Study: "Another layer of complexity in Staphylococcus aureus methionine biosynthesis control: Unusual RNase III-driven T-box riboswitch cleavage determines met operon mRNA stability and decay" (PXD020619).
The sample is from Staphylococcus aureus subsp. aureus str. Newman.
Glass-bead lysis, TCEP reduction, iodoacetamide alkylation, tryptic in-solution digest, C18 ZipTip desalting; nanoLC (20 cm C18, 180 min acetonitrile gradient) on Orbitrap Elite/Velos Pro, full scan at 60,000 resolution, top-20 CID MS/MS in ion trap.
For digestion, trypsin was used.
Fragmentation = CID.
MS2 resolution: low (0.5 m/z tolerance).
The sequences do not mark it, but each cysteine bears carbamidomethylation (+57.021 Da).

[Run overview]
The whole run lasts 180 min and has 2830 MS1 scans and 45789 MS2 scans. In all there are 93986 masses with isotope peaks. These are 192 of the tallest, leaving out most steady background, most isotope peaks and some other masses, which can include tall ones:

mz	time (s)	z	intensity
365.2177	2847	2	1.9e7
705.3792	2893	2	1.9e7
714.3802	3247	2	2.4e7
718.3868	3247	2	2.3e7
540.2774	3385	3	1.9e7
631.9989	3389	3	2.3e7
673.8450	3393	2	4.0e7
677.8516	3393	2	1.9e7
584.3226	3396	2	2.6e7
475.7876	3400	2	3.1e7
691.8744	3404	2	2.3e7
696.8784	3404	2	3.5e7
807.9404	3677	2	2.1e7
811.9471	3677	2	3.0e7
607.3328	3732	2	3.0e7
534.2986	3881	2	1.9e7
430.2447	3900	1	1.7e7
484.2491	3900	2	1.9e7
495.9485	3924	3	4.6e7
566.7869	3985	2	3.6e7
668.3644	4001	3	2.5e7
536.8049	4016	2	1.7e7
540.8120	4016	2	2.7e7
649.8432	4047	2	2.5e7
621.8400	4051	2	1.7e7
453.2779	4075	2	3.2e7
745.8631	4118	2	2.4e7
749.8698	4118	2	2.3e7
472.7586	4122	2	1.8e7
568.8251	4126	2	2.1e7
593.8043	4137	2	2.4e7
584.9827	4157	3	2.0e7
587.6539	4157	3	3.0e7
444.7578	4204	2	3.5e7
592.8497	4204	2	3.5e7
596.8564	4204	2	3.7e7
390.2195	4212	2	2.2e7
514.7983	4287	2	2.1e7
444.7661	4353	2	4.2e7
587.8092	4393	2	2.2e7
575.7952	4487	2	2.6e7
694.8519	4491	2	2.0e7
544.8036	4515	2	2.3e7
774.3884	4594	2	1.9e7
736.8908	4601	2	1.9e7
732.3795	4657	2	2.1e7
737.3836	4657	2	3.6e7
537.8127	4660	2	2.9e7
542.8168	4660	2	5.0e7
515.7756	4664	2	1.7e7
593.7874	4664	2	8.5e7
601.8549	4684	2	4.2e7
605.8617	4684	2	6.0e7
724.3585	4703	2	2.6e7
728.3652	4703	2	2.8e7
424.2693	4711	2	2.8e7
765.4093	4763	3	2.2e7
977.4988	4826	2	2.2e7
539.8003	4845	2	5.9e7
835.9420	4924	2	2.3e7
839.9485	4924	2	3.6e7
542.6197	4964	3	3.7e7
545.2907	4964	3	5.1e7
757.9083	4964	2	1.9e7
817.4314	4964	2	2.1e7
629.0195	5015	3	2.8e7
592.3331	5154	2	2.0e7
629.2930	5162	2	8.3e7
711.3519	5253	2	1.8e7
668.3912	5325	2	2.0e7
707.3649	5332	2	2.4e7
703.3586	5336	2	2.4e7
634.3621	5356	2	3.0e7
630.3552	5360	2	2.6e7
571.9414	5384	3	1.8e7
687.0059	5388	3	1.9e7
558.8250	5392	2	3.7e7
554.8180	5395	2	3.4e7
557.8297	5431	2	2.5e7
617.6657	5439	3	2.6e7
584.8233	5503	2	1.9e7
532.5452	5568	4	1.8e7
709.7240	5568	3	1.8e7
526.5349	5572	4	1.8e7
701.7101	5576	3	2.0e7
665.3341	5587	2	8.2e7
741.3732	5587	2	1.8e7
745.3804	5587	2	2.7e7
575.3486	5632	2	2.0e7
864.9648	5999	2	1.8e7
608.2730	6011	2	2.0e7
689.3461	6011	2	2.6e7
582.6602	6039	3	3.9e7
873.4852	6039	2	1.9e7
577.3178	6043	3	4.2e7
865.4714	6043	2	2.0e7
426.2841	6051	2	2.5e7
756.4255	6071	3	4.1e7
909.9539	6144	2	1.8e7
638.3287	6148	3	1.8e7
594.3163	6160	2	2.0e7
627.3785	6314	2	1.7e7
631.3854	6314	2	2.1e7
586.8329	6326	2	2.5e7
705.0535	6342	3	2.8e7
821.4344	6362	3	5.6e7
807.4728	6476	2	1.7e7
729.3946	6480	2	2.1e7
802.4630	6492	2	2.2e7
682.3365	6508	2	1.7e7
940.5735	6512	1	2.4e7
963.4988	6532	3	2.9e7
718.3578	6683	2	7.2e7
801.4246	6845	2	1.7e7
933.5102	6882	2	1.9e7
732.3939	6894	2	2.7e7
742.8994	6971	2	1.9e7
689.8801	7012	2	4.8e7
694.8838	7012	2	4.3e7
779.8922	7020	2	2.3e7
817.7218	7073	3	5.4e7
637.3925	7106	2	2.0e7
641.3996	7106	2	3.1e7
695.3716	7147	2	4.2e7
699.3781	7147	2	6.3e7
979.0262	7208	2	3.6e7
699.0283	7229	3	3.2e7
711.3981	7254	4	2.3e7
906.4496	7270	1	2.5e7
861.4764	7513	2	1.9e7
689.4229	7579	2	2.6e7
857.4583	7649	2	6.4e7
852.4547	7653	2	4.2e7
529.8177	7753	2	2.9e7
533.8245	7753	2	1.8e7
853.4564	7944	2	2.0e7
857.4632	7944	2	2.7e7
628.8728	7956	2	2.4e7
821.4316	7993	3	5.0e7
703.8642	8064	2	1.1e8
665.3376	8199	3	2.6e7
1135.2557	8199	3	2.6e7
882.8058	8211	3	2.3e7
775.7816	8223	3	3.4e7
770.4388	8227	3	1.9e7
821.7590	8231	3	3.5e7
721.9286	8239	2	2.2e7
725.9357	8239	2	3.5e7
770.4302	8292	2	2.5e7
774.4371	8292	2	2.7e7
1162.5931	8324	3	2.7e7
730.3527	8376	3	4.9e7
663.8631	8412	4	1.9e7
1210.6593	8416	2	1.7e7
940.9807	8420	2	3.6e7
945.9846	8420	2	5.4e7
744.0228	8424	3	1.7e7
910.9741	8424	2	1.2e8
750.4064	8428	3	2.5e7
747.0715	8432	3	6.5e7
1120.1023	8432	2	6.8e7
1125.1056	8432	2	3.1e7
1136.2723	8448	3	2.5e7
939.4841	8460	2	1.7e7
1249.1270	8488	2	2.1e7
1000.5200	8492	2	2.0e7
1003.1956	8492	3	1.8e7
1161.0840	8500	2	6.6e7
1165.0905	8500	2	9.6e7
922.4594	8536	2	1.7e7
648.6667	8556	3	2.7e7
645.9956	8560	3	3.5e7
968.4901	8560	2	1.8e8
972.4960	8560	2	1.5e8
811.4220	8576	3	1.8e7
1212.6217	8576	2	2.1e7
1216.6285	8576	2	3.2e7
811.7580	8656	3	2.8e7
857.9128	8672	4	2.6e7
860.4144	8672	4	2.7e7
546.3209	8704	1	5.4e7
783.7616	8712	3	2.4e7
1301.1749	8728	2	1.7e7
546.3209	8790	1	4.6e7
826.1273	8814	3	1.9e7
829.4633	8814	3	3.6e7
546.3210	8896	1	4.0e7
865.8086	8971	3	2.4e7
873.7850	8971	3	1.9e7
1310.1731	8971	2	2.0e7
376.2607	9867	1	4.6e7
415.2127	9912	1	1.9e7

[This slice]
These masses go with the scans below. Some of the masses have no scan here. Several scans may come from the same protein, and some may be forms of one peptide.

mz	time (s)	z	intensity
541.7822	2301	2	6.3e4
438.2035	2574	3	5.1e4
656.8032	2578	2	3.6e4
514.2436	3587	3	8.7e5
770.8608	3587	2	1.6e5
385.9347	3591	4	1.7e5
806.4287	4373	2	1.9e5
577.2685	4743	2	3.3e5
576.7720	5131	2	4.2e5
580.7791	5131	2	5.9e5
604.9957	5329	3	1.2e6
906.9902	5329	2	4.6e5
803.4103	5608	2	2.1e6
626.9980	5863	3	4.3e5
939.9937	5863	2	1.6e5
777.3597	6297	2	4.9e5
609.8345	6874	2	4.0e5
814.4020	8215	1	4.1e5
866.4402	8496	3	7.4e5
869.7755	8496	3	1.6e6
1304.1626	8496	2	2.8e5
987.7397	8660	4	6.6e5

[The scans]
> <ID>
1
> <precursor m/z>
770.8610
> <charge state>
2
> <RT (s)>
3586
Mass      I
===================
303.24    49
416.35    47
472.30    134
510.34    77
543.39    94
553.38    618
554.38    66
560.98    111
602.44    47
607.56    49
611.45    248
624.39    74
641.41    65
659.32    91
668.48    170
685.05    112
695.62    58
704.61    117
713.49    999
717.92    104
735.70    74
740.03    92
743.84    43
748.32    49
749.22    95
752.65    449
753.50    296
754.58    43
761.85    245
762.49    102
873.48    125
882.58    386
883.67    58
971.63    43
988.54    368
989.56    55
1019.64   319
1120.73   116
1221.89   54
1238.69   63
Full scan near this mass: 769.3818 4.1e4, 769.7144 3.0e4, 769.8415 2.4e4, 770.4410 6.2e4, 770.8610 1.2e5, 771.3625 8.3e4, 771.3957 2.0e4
Interpretation: DGFTTHDVDHIAGR (0.99)
Protein: Putative dipeptidase SAV1751 (SAV1751, Q7A2R1)
Assigned peaks: 416.35 = y4 | 510.34 = y9++ | 553.38 = y5 | 554.38 = y5 isotope | 560.98 = y10++ | 602.44 = y11-H2O++ | 611.45 = y11++ | 641.41 = b6-H2O | 659.32 = b6 | 668.48 = y6 | 685.05 = y12++ | 704.61 = y13-H2O++ | 713.49 = y13++ | 761.85 = parent-H2O++ | 873.48 = b8 | 882.58 = y8 | 883.67 = y8 isotope | 988.54 = b9 | 989.56 = b9 isotope | 1019.64 = y9 | 1120.73 = y10 | 1238.69 = b11

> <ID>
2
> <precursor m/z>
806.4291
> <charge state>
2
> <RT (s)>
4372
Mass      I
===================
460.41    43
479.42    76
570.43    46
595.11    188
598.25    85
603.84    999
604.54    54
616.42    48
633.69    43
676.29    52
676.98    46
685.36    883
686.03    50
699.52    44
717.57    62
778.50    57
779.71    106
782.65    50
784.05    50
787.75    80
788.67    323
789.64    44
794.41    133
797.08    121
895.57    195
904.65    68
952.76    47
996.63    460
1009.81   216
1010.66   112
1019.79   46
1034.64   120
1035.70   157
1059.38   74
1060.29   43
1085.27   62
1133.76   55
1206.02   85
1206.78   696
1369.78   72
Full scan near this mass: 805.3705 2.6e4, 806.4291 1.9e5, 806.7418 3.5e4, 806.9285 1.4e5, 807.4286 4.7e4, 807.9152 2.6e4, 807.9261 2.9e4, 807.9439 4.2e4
Interpretation: EIYPITTNNSPNLK[+8.0142] (0.90)
Protein: Staphylococcal tandem lipoprotein (lpl9nm, A0A0H3K710)
Assigned peaks: 479.42 = y4 | 595.11 = y11-H2O++ | 603.84 = y11++ | 616.42 = b5 | 685.36 = y12++ | 699.52 = b6-H2O | 717.57 = b6 | 794.41 = y7 | 895.57 = y8 | 904.65 = a8 | 996.63 = y9 | 1133.76 = b10 | 1206.78 = y11 | 1369.78 = y12

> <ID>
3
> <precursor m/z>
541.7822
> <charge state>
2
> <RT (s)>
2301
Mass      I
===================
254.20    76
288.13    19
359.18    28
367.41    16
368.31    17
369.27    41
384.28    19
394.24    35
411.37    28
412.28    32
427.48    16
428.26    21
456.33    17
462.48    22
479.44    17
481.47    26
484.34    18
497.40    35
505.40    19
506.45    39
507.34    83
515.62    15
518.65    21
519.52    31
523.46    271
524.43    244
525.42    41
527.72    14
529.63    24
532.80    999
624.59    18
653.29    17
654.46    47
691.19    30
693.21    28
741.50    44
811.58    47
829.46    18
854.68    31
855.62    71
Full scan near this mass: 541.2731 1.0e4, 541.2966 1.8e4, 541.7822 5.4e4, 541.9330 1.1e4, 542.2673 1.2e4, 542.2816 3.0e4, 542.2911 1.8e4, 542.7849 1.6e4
Interpretation: QVNSLGDDVK[+8.0142] (0.99)
Protein: Uncharacterized protein (NWMN_0948, A0A0H3KFN5)
Assigned peaks: 254.20 = y2 | 369.27 = y3 | 411.37 = b4-H2O | 412.28 = b4-NH3 | 428.26 = y8++ | 484.34 = y4 | 523.46 = y5-H2O | 532.80 = parent-H2O++ | 654.46 = y6 | 741.50 = y7 | 811.58 = b8-H2O | 829.46 = b8 | 855.62 = y8

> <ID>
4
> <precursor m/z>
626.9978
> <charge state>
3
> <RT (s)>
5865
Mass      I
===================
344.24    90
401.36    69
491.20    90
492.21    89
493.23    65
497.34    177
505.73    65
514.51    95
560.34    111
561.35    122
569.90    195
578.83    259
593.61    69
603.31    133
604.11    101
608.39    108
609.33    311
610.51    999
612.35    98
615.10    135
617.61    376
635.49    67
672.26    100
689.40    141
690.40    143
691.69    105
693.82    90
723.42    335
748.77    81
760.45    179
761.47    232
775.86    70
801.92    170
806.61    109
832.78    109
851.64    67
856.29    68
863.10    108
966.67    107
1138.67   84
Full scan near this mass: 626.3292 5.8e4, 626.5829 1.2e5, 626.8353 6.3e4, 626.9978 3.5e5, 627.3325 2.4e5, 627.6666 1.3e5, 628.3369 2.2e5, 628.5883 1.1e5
Interpretation: EK[+8.0142]VQQYEDQIINDLK[+8.0142] (0.99)
Protein: Putative dipeptidase SAV1751 (SAV1751, Q7A2R1)
Assigned peaks: 497.34 = y4 | 505.73 = b8-H2O++ | 569.90 = b9-H2O++ | 578.83 = b9++ | 603.31 = b5-H2O | 610.51 = y5 | 635.49 = b10++ | 693.82 = y11++ | 723.42 = y6 | 806.61 = b13++ | 851.64 = y7 | 863.10 = b14++ | 966.67 = y8 | 1138.67 = b9-H2O

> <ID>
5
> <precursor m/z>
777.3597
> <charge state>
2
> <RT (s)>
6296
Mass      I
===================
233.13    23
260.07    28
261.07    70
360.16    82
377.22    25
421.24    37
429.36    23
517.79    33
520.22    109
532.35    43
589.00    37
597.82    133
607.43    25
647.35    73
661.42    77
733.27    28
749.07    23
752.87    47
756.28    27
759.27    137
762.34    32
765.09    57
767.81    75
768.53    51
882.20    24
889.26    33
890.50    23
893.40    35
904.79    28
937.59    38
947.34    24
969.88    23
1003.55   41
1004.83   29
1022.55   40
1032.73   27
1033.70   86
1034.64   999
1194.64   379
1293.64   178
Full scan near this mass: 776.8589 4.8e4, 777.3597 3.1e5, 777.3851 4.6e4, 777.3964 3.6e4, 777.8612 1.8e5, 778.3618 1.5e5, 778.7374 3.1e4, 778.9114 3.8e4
Interpretation: MEVCPYLEETFK[+8.0142] (0.99)
Protein: HTH hxlR-type domain-containing protein (NWMN_2027, A0A0H3K9R2)
Assigned peaks: 233.13 = a2 | 261.07 = b2 | 360.16 = b3 | 517.79 = y8++ | 520.22 = b4 | 532.35 = y4 | 597.82 = y9++ | 647.35 = y10++ | 661.42 = y5 | 762.34 = b6-H2O | 768.53 = parent-H2O++ | 893.40 = b7 | 937.59 = y7 | 1022.55 = b8 | 1034.64 = y8 | 1194.64 = y9 | 1293.64 = y10

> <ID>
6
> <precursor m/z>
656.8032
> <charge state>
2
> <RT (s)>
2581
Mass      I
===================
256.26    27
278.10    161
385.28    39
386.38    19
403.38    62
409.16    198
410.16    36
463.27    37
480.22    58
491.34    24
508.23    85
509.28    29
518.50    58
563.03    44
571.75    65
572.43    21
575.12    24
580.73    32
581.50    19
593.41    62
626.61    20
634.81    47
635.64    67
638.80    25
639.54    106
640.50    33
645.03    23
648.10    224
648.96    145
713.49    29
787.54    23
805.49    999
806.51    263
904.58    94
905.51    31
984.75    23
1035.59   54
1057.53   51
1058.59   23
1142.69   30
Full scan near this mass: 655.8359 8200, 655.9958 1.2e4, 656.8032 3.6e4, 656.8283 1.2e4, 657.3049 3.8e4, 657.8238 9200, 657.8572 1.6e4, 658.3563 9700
Interpretation: YNMVPDHAEAR[+10.0083] (0.99)
Protein: Putative dipeptidase SAV1751 (SAV1751, Q7A2R1)
Assigned peaks: 256.26 = y2 | 278.10 = b2 | 385.28 = y3 | 403.38 = y7++ | 409.16 = b3 | 410.16 = b3 isotope | 480.22 = a4 | 491.34 = b4-NH3 | 508.23 = b4 | 509.28 = b4 isotope | 518.50 = y9++ | 593.41 = y5 | 648.10 = parent-H2O++ | 787.54 = y7-H2O | 805.49 = y7 | 806.51 = y7 isotope | 904.58 = y8 | 905.51 = y8 isotope | 1035.59 = y9 | 1057.53 = b9 | 1058.59 = b9 isotope

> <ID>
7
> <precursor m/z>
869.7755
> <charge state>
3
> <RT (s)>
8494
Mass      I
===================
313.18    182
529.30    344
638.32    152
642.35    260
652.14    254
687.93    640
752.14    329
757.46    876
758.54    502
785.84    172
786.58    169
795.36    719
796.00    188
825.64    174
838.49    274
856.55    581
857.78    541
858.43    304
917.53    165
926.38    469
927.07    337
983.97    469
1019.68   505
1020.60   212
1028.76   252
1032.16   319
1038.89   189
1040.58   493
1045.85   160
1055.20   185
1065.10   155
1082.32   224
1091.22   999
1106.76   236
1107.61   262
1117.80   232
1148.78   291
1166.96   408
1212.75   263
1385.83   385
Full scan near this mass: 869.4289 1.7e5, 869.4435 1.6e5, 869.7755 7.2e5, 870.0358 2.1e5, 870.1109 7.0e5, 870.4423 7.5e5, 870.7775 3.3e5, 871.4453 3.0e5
Interpretation: ALAEALHPIEAWAQSYVDLTDQR[+10.0083] (0.90)
Protein: HTH hxlR-type domain-containing protein (NWMN_2027, A0A0H3K9R2)
Assigned peaks: 313.18 = y2 | 529.30 = y4 | 642.35 = y5 | 652.14 = b12++ | 757.46 = y6 | 758.54 = y6 isotope | 795.36 = b15++ | 838.49 = y7-H2O | 856.55 = y7 | 926.38 = b17++ | 983.97 = b18++ | 1019.68 = y8 | 1020.60 = y8 isotope | 1106.76 = y9

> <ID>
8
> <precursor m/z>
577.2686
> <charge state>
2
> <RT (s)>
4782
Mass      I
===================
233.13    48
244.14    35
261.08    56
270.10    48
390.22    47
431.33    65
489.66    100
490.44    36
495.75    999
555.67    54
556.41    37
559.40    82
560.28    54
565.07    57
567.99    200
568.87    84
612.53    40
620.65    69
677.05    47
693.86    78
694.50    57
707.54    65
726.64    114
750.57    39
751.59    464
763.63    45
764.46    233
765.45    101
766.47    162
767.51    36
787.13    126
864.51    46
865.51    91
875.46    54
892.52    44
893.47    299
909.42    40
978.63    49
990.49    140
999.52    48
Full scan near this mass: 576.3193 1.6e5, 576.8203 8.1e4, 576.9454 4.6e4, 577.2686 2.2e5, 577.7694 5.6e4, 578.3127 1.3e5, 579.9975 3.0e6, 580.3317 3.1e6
Interpretation: YPEGFEFEK[+8.0142] (0.99)
Protein: Putative dipeptidase SAV1751 (SAV1751, Q7A2R1)
Assigned peaks: 233.13 = a2 | 244.14 = b2-NH3 | 261.08 = b2 | 390.22 = b3 | 431.33 = y3 | 495.75 = y8++ | 707.54 = y5 | 764.46 = y6 | 765.45 = y6 isotope | 875.46 = y7-H2O | 893.47 = y7 | 990.49 = y8 | 999.52 = b8

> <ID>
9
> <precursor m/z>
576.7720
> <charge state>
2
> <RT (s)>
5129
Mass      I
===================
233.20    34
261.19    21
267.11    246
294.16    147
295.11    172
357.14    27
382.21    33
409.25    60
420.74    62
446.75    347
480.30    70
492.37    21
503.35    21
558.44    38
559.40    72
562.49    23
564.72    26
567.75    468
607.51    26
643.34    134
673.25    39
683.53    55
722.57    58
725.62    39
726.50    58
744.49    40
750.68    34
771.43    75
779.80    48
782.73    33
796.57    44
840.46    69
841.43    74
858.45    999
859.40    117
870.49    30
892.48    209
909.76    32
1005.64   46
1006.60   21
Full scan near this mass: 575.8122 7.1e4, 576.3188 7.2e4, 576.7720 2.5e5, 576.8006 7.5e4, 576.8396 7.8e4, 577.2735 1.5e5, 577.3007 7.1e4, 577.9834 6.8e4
Interpretation: FFSQYADFK (0.99)
Protein: Staphylococcal tandem lipoprotein (lpl9nm, A0A0H3K710)
Assigned peaks: 267.11 = a2 | 294.16 = y2 | 295.11 = b2 | 382.21 = b3 | 409.25 = y3 | 480.30 = y4 | 492.37 = b4-H2O | 503.35 = y8++ | 567.75 = parent-H2O++ | 643.34 = y5 | 673.25 = b5 | 726.50 = b6-H2O | 744.49 = b6 | 771.43 = y6 | 840.46 = y7-H2O | 858.45 = y7 | 859.40 = b7 | 1005.64 = y8

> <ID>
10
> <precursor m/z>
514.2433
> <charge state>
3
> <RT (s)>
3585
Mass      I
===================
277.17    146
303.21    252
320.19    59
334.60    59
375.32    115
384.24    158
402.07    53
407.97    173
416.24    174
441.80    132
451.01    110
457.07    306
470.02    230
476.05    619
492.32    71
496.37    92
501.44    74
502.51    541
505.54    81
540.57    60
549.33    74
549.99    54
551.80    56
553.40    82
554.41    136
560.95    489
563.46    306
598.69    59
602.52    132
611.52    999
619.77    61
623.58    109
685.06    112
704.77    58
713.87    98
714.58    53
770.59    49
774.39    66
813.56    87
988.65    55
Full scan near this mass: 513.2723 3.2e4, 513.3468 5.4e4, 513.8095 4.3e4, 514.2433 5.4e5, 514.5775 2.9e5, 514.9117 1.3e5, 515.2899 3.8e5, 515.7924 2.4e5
The same neutral mass as scan 1, in a different charge state and at about the same time. Shared peaks include that scan's b9, y4, y5, y10++, y11++ and y12++.
Interpretation: DGFTTHDVDHIAGR (0.99)
Protein: Putative dipeptidase SAV1751 (SAV1751, Q7A2R1)
Assigned peaks: 277.17 = y5++ | 303.21 = y3 | 320.19 = b3 | 375.32 = y7-H2O++ | 384.24 = y7++ | 416.24 = y4 | 441.80 = y8++ | 457.07 = y12+++ | 476.05 = y13+++ | 501.44 = y9-H2O++ | 551.80 = y10-H2O++ | 553.40 = y5 | 554.41 = b10-H2O++ | 560.95 = y10++ | 563.46 = b10++ | 602.52 = y11-H2O++ | 611.52 = y11++ | 619.77 = b11++ | 685.06 = y12++ | 774.39 = b7 | 988.65 = b9

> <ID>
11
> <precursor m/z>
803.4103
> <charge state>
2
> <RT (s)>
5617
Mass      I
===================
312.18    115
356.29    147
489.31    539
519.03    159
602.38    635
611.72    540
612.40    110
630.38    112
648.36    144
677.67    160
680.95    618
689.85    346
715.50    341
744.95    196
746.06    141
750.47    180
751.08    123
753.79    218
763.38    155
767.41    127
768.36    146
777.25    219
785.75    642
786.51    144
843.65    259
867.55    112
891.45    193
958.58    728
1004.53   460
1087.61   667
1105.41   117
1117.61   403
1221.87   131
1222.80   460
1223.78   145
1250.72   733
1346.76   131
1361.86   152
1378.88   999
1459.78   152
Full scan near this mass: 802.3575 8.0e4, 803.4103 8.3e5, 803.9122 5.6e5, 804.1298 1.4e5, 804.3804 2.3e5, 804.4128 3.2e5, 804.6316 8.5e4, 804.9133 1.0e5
Interpretation: VQQYEDQIINDLK (0.99)
Protein: Putative dipeptidase SAV1751 (SAV1751, Q7A2R1)
Assigned peaks: 356.29 = b3 | 489.31 = y4 | 602.38 = y5 | 630.38 = b5-H2O | 648.36 = b5 | 689.85 = y11++ | 715.50 = y6 | 744.95 = y12-H2O++ | 753.79 = y12++ | 763.38 = b6 | 843.65 = y7 | 891.45 = b7 | 958.58 = y8 | 1004.53 = b8 | 1087.61 = y9 | 1117.61 = b9 | 1250.72 = y10 | 1346.76 = b11 | 1378.88 = y11 | 1459.78 = b12

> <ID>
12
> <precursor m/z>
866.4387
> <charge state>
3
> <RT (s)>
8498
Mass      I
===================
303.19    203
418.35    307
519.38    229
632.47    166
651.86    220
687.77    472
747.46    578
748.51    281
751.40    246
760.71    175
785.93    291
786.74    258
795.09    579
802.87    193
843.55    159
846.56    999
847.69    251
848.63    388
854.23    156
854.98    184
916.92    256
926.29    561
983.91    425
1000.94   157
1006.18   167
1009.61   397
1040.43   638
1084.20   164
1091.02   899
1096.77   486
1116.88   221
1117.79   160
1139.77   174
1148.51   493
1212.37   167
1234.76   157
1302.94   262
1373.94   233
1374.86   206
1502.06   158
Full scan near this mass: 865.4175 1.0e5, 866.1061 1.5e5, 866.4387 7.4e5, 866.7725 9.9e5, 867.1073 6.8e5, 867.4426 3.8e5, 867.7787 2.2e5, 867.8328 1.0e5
Against scan 7, this peptide measures about 10.01 Da lighter. Recurring here: scan 7's b12++, b15++, b17++ and b18++. Shifted by that mass: that scan's y2 to 303.19, y4 to 519.38, y5 to 632.47, y6 to 747.46, y7 to 846.56.
Interpretation: ALAEALHPIEAWAQSYVDLTDQR (0.99)
Protein: HTH hxlR-type domain-containing protein (NWMN_2027, A0A0H3K9R2)
Assigned peaks: 303.19 = y2 | 418.35 = y3 | 519.38 = y4 | 632.47 = y5 | 651.86 = b12++ | 687.77 = b13++ | 747.46 = y6 | 748.51 = y6 isotope | 751.40 = b14++ | 795.09 = b15++ | 846.56 = y7 | 847.69 = y7 isotope | 916.92 = b9 or b17-H2O++ | 926.29 = b17++ | 983.91 = b18++ | 1006.18 = y17-H2O++ | 1009.61 = y8 | 1040.43 = b19++ | 1091.02 = b20++ | 1096.77 = y9 | 1116.88 = b11 | 1117.79 = b11 isotope | 1148.51 = b21++ | 1212.37 = b22++ | 1302.94 = b12 | 1373.94 = b13 | 1374.86 = b13 isotope | 1502.06 = b14

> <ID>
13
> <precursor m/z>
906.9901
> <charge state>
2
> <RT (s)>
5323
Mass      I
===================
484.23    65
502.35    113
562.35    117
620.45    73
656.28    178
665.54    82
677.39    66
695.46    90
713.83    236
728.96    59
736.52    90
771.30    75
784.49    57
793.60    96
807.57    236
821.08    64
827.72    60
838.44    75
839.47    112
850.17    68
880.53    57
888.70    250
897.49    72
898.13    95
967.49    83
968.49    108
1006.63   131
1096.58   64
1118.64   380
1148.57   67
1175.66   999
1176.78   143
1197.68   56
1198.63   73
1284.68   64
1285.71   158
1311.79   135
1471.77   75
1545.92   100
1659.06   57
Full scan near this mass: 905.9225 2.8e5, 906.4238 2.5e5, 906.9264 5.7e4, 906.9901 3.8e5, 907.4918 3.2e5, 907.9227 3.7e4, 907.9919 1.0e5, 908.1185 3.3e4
Interpretation: GTLDDK[+8.0142]GPTIAAYYAIK[+8.0142] (0.99)
Protein: Putative dipeptidase SAV1751 (SAV1751, Q7A2R1)
Assigned peaks: 484.23 = b5-H2O | 502.35 = b5 or y4 | 620.45 = b6-H2O | 665.54 = y5 | 677.39 = b7-H2O | 695.46 = b7 | 713.83 = y13++ | 736.52 = y6 | 807.57 = y7 | 898.13 = parent-H2O++ | 1006.63 = b10 | 1118.64 = y10 | 1148.57 = b12 | 1175.66 = y11 | 1176.78 = y11 isotope | 1311.79 = b13 or y12 | 1545.92 = b15 | 1659.06 = b16

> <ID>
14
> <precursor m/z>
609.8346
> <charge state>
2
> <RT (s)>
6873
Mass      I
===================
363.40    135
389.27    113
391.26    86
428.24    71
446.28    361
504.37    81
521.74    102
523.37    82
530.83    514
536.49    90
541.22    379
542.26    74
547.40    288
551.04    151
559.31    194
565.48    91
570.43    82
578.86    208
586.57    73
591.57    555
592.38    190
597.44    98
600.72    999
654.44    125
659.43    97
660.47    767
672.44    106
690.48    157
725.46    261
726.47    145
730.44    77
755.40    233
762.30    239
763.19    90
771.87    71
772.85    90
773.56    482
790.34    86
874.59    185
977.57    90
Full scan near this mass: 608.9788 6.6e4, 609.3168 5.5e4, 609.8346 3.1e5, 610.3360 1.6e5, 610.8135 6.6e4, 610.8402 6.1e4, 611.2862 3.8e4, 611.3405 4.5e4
Interpretation: GTWTILTGFSK[+8.0142] (0.99)
Protein: Staphylococcal tandem lipoprotein (lpl9nm, A0A0H3K710)
Assigned peaks: 389.27 = y3 | 428.24 = b4-H2O | 446.28 = y4 or b4 | 530.83 = y9++ | 547.40 = y5 | 559.31 = b5 | 600.72 = parent-H2O++ | 654.44 = b6-H2O | 660.47 = y6 | 672.44 = b6 | 773.56 = y7 | 874.59 = y8 | 977.57 = b9

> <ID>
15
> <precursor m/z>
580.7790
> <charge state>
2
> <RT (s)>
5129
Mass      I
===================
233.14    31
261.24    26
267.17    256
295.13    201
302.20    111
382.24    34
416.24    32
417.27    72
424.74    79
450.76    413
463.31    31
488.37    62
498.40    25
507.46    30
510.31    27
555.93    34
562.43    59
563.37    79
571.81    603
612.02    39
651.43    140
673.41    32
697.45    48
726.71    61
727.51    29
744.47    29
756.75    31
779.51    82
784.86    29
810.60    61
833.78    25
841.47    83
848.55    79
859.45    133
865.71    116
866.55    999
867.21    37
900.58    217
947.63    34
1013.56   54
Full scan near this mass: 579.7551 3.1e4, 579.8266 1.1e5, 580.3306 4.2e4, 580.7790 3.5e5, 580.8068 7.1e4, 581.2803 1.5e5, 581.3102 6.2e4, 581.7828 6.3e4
Against scan 9, the neutral mass is about 8.01 Da heavier. The peaks in common include that scan's b2, b3, b5, b6 and b7. Shifted by that mass: scan 9's y2 to 302.20, y3 to 417.27, y4 to 488.37, y5 to 651.43, y6 to 779.51.
Interpretation: FFSQYADFK[+8.0142] (0.99)
Protein: Staphylococcal tandem lipoprotein (lpl9nm, A0A0H3K710)
Assigned peaks: 267.17 = a2 | 295.13 = b2 | 302.20 = y2 | 382.24 = b3 | 417.27 = y3 | 488.37 = y4 | 507.46 = y8++ | 510.31 = b4 | 571.81 = parent-H2O++ | 651.43 = y5 | 673.41 = b5 | 744.47 = b6 | 779.51 = y6 | 841.47 = b7-H2O | 848.55 = y7-H2O | 859.45 = b7 | 866.55 = y7 | 1013.56 = y8

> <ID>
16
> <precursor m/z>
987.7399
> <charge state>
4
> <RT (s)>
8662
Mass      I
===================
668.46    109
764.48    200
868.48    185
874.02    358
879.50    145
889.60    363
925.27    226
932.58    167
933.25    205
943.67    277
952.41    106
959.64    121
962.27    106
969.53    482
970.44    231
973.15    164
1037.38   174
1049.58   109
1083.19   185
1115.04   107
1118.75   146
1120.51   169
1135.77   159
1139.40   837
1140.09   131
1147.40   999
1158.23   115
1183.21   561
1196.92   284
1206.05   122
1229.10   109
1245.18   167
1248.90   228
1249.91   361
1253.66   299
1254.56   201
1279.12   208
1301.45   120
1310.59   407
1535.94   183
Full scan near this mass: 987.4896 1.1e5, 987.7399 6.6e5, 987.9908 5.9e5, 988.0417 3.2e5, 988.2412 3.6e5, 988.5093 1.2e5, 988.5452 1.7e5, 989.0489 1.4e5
Interpretation: unknown

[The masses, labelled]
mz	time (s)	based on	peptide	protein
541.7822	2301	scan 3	QVNSLGDDVK[+8.0142]	Uncharacterized protein (A0A0H3KFN5)
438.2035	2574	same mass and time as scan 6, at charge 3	YNMVPDHAEAR[+10.0083]	SAV1751
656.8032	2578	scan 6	YNMVPDHAEAR[+10.0083]	SAV1751
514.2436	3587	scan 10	DGFTTHDVDHIAGR	SAV1751
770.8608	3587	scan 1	DGFTTHDVDHIAGR	SAV1751
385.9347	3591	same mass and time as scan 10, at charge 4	DGFTTHDVDHIAGR	SAV1751
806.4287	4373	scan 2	EIYPITTNNSPNLK[+8.0142]	lpl9nm
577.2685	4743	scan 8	YPEGFEFEK[+8.0142]	SAV1751
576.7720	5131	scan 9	FFSQYADFK	lpl9nm
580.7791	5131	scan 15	FFSQYADFK[+8.0142]	lpl9nm
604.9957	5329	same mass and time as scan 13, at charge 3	GTLDDK[+8.0142]GPTIAAYYAIK[+8.0142]	SAV1751
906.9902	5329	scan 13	GTLDDK[+8.0142]GPTIAAYYAIK[+8.0142]	SAV1751
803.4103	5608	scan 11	VQQYEDQIINDLK	SAV1751
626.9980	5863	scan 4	EK[+8.0142]VQQYEDQIINDLK[+8.0142]	SAV1751
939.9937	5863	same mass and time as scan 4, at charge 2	EK[+8.0142]VQQYEDQIINDLK[+8.0142]	SAV1751
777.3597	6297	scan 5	MEVCPYLEETFK[+8.0142]	HTH hxlR-type domain-containing protein (A0A0H3K9R2)
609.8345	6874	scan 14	GTWTILTGFSK[+8.0142]	lpl9nm
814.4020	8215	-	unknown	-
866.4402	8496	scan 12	ALAEALHPIEAWAQSYVDLTDQR	HTH hxlR-type domain-containing protein (A0A0H3K9R2)
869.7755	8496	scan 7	ALAEALHPIEAWAQSYVDLTDQR[+10.0083]	HTH hxlR-type domain-containing protein (A0A0H3K9R2)
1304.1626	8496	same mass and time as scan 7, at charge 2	ALAEALHPIEAWAQSYVDLTDQR[+10.0083]	HTH hxlR-type domain-containing protein (A0A0H3K9R2)
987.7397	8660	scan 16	unknown	-

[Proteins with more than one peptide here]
- Scans 1, 4, 6, 8, 10, 11 and 13: 6 peptides of Putative dipeptidase SAV1751 (SAV1751, Q7A2R1). These scans cover residues 4-18, 56-69, 112-128, 215-225 and 351-359 of its 469 residues.
- Scans 2, 9, 14 and 15: 3 peptides of Staphylococcal tandem lipoprotein (lpl9nm, A0A0H3K710). These scans cover residues 82-92, 166-174 and 211-224 of its 270 residues.
- Scans 5, 7 and 12: 2 peptides of HTH hxlR-type domain-containing protein (NWMN_2027, A0A0H3K9R2). These scans cover residues 2-13 and 87-109 of its 112 residues.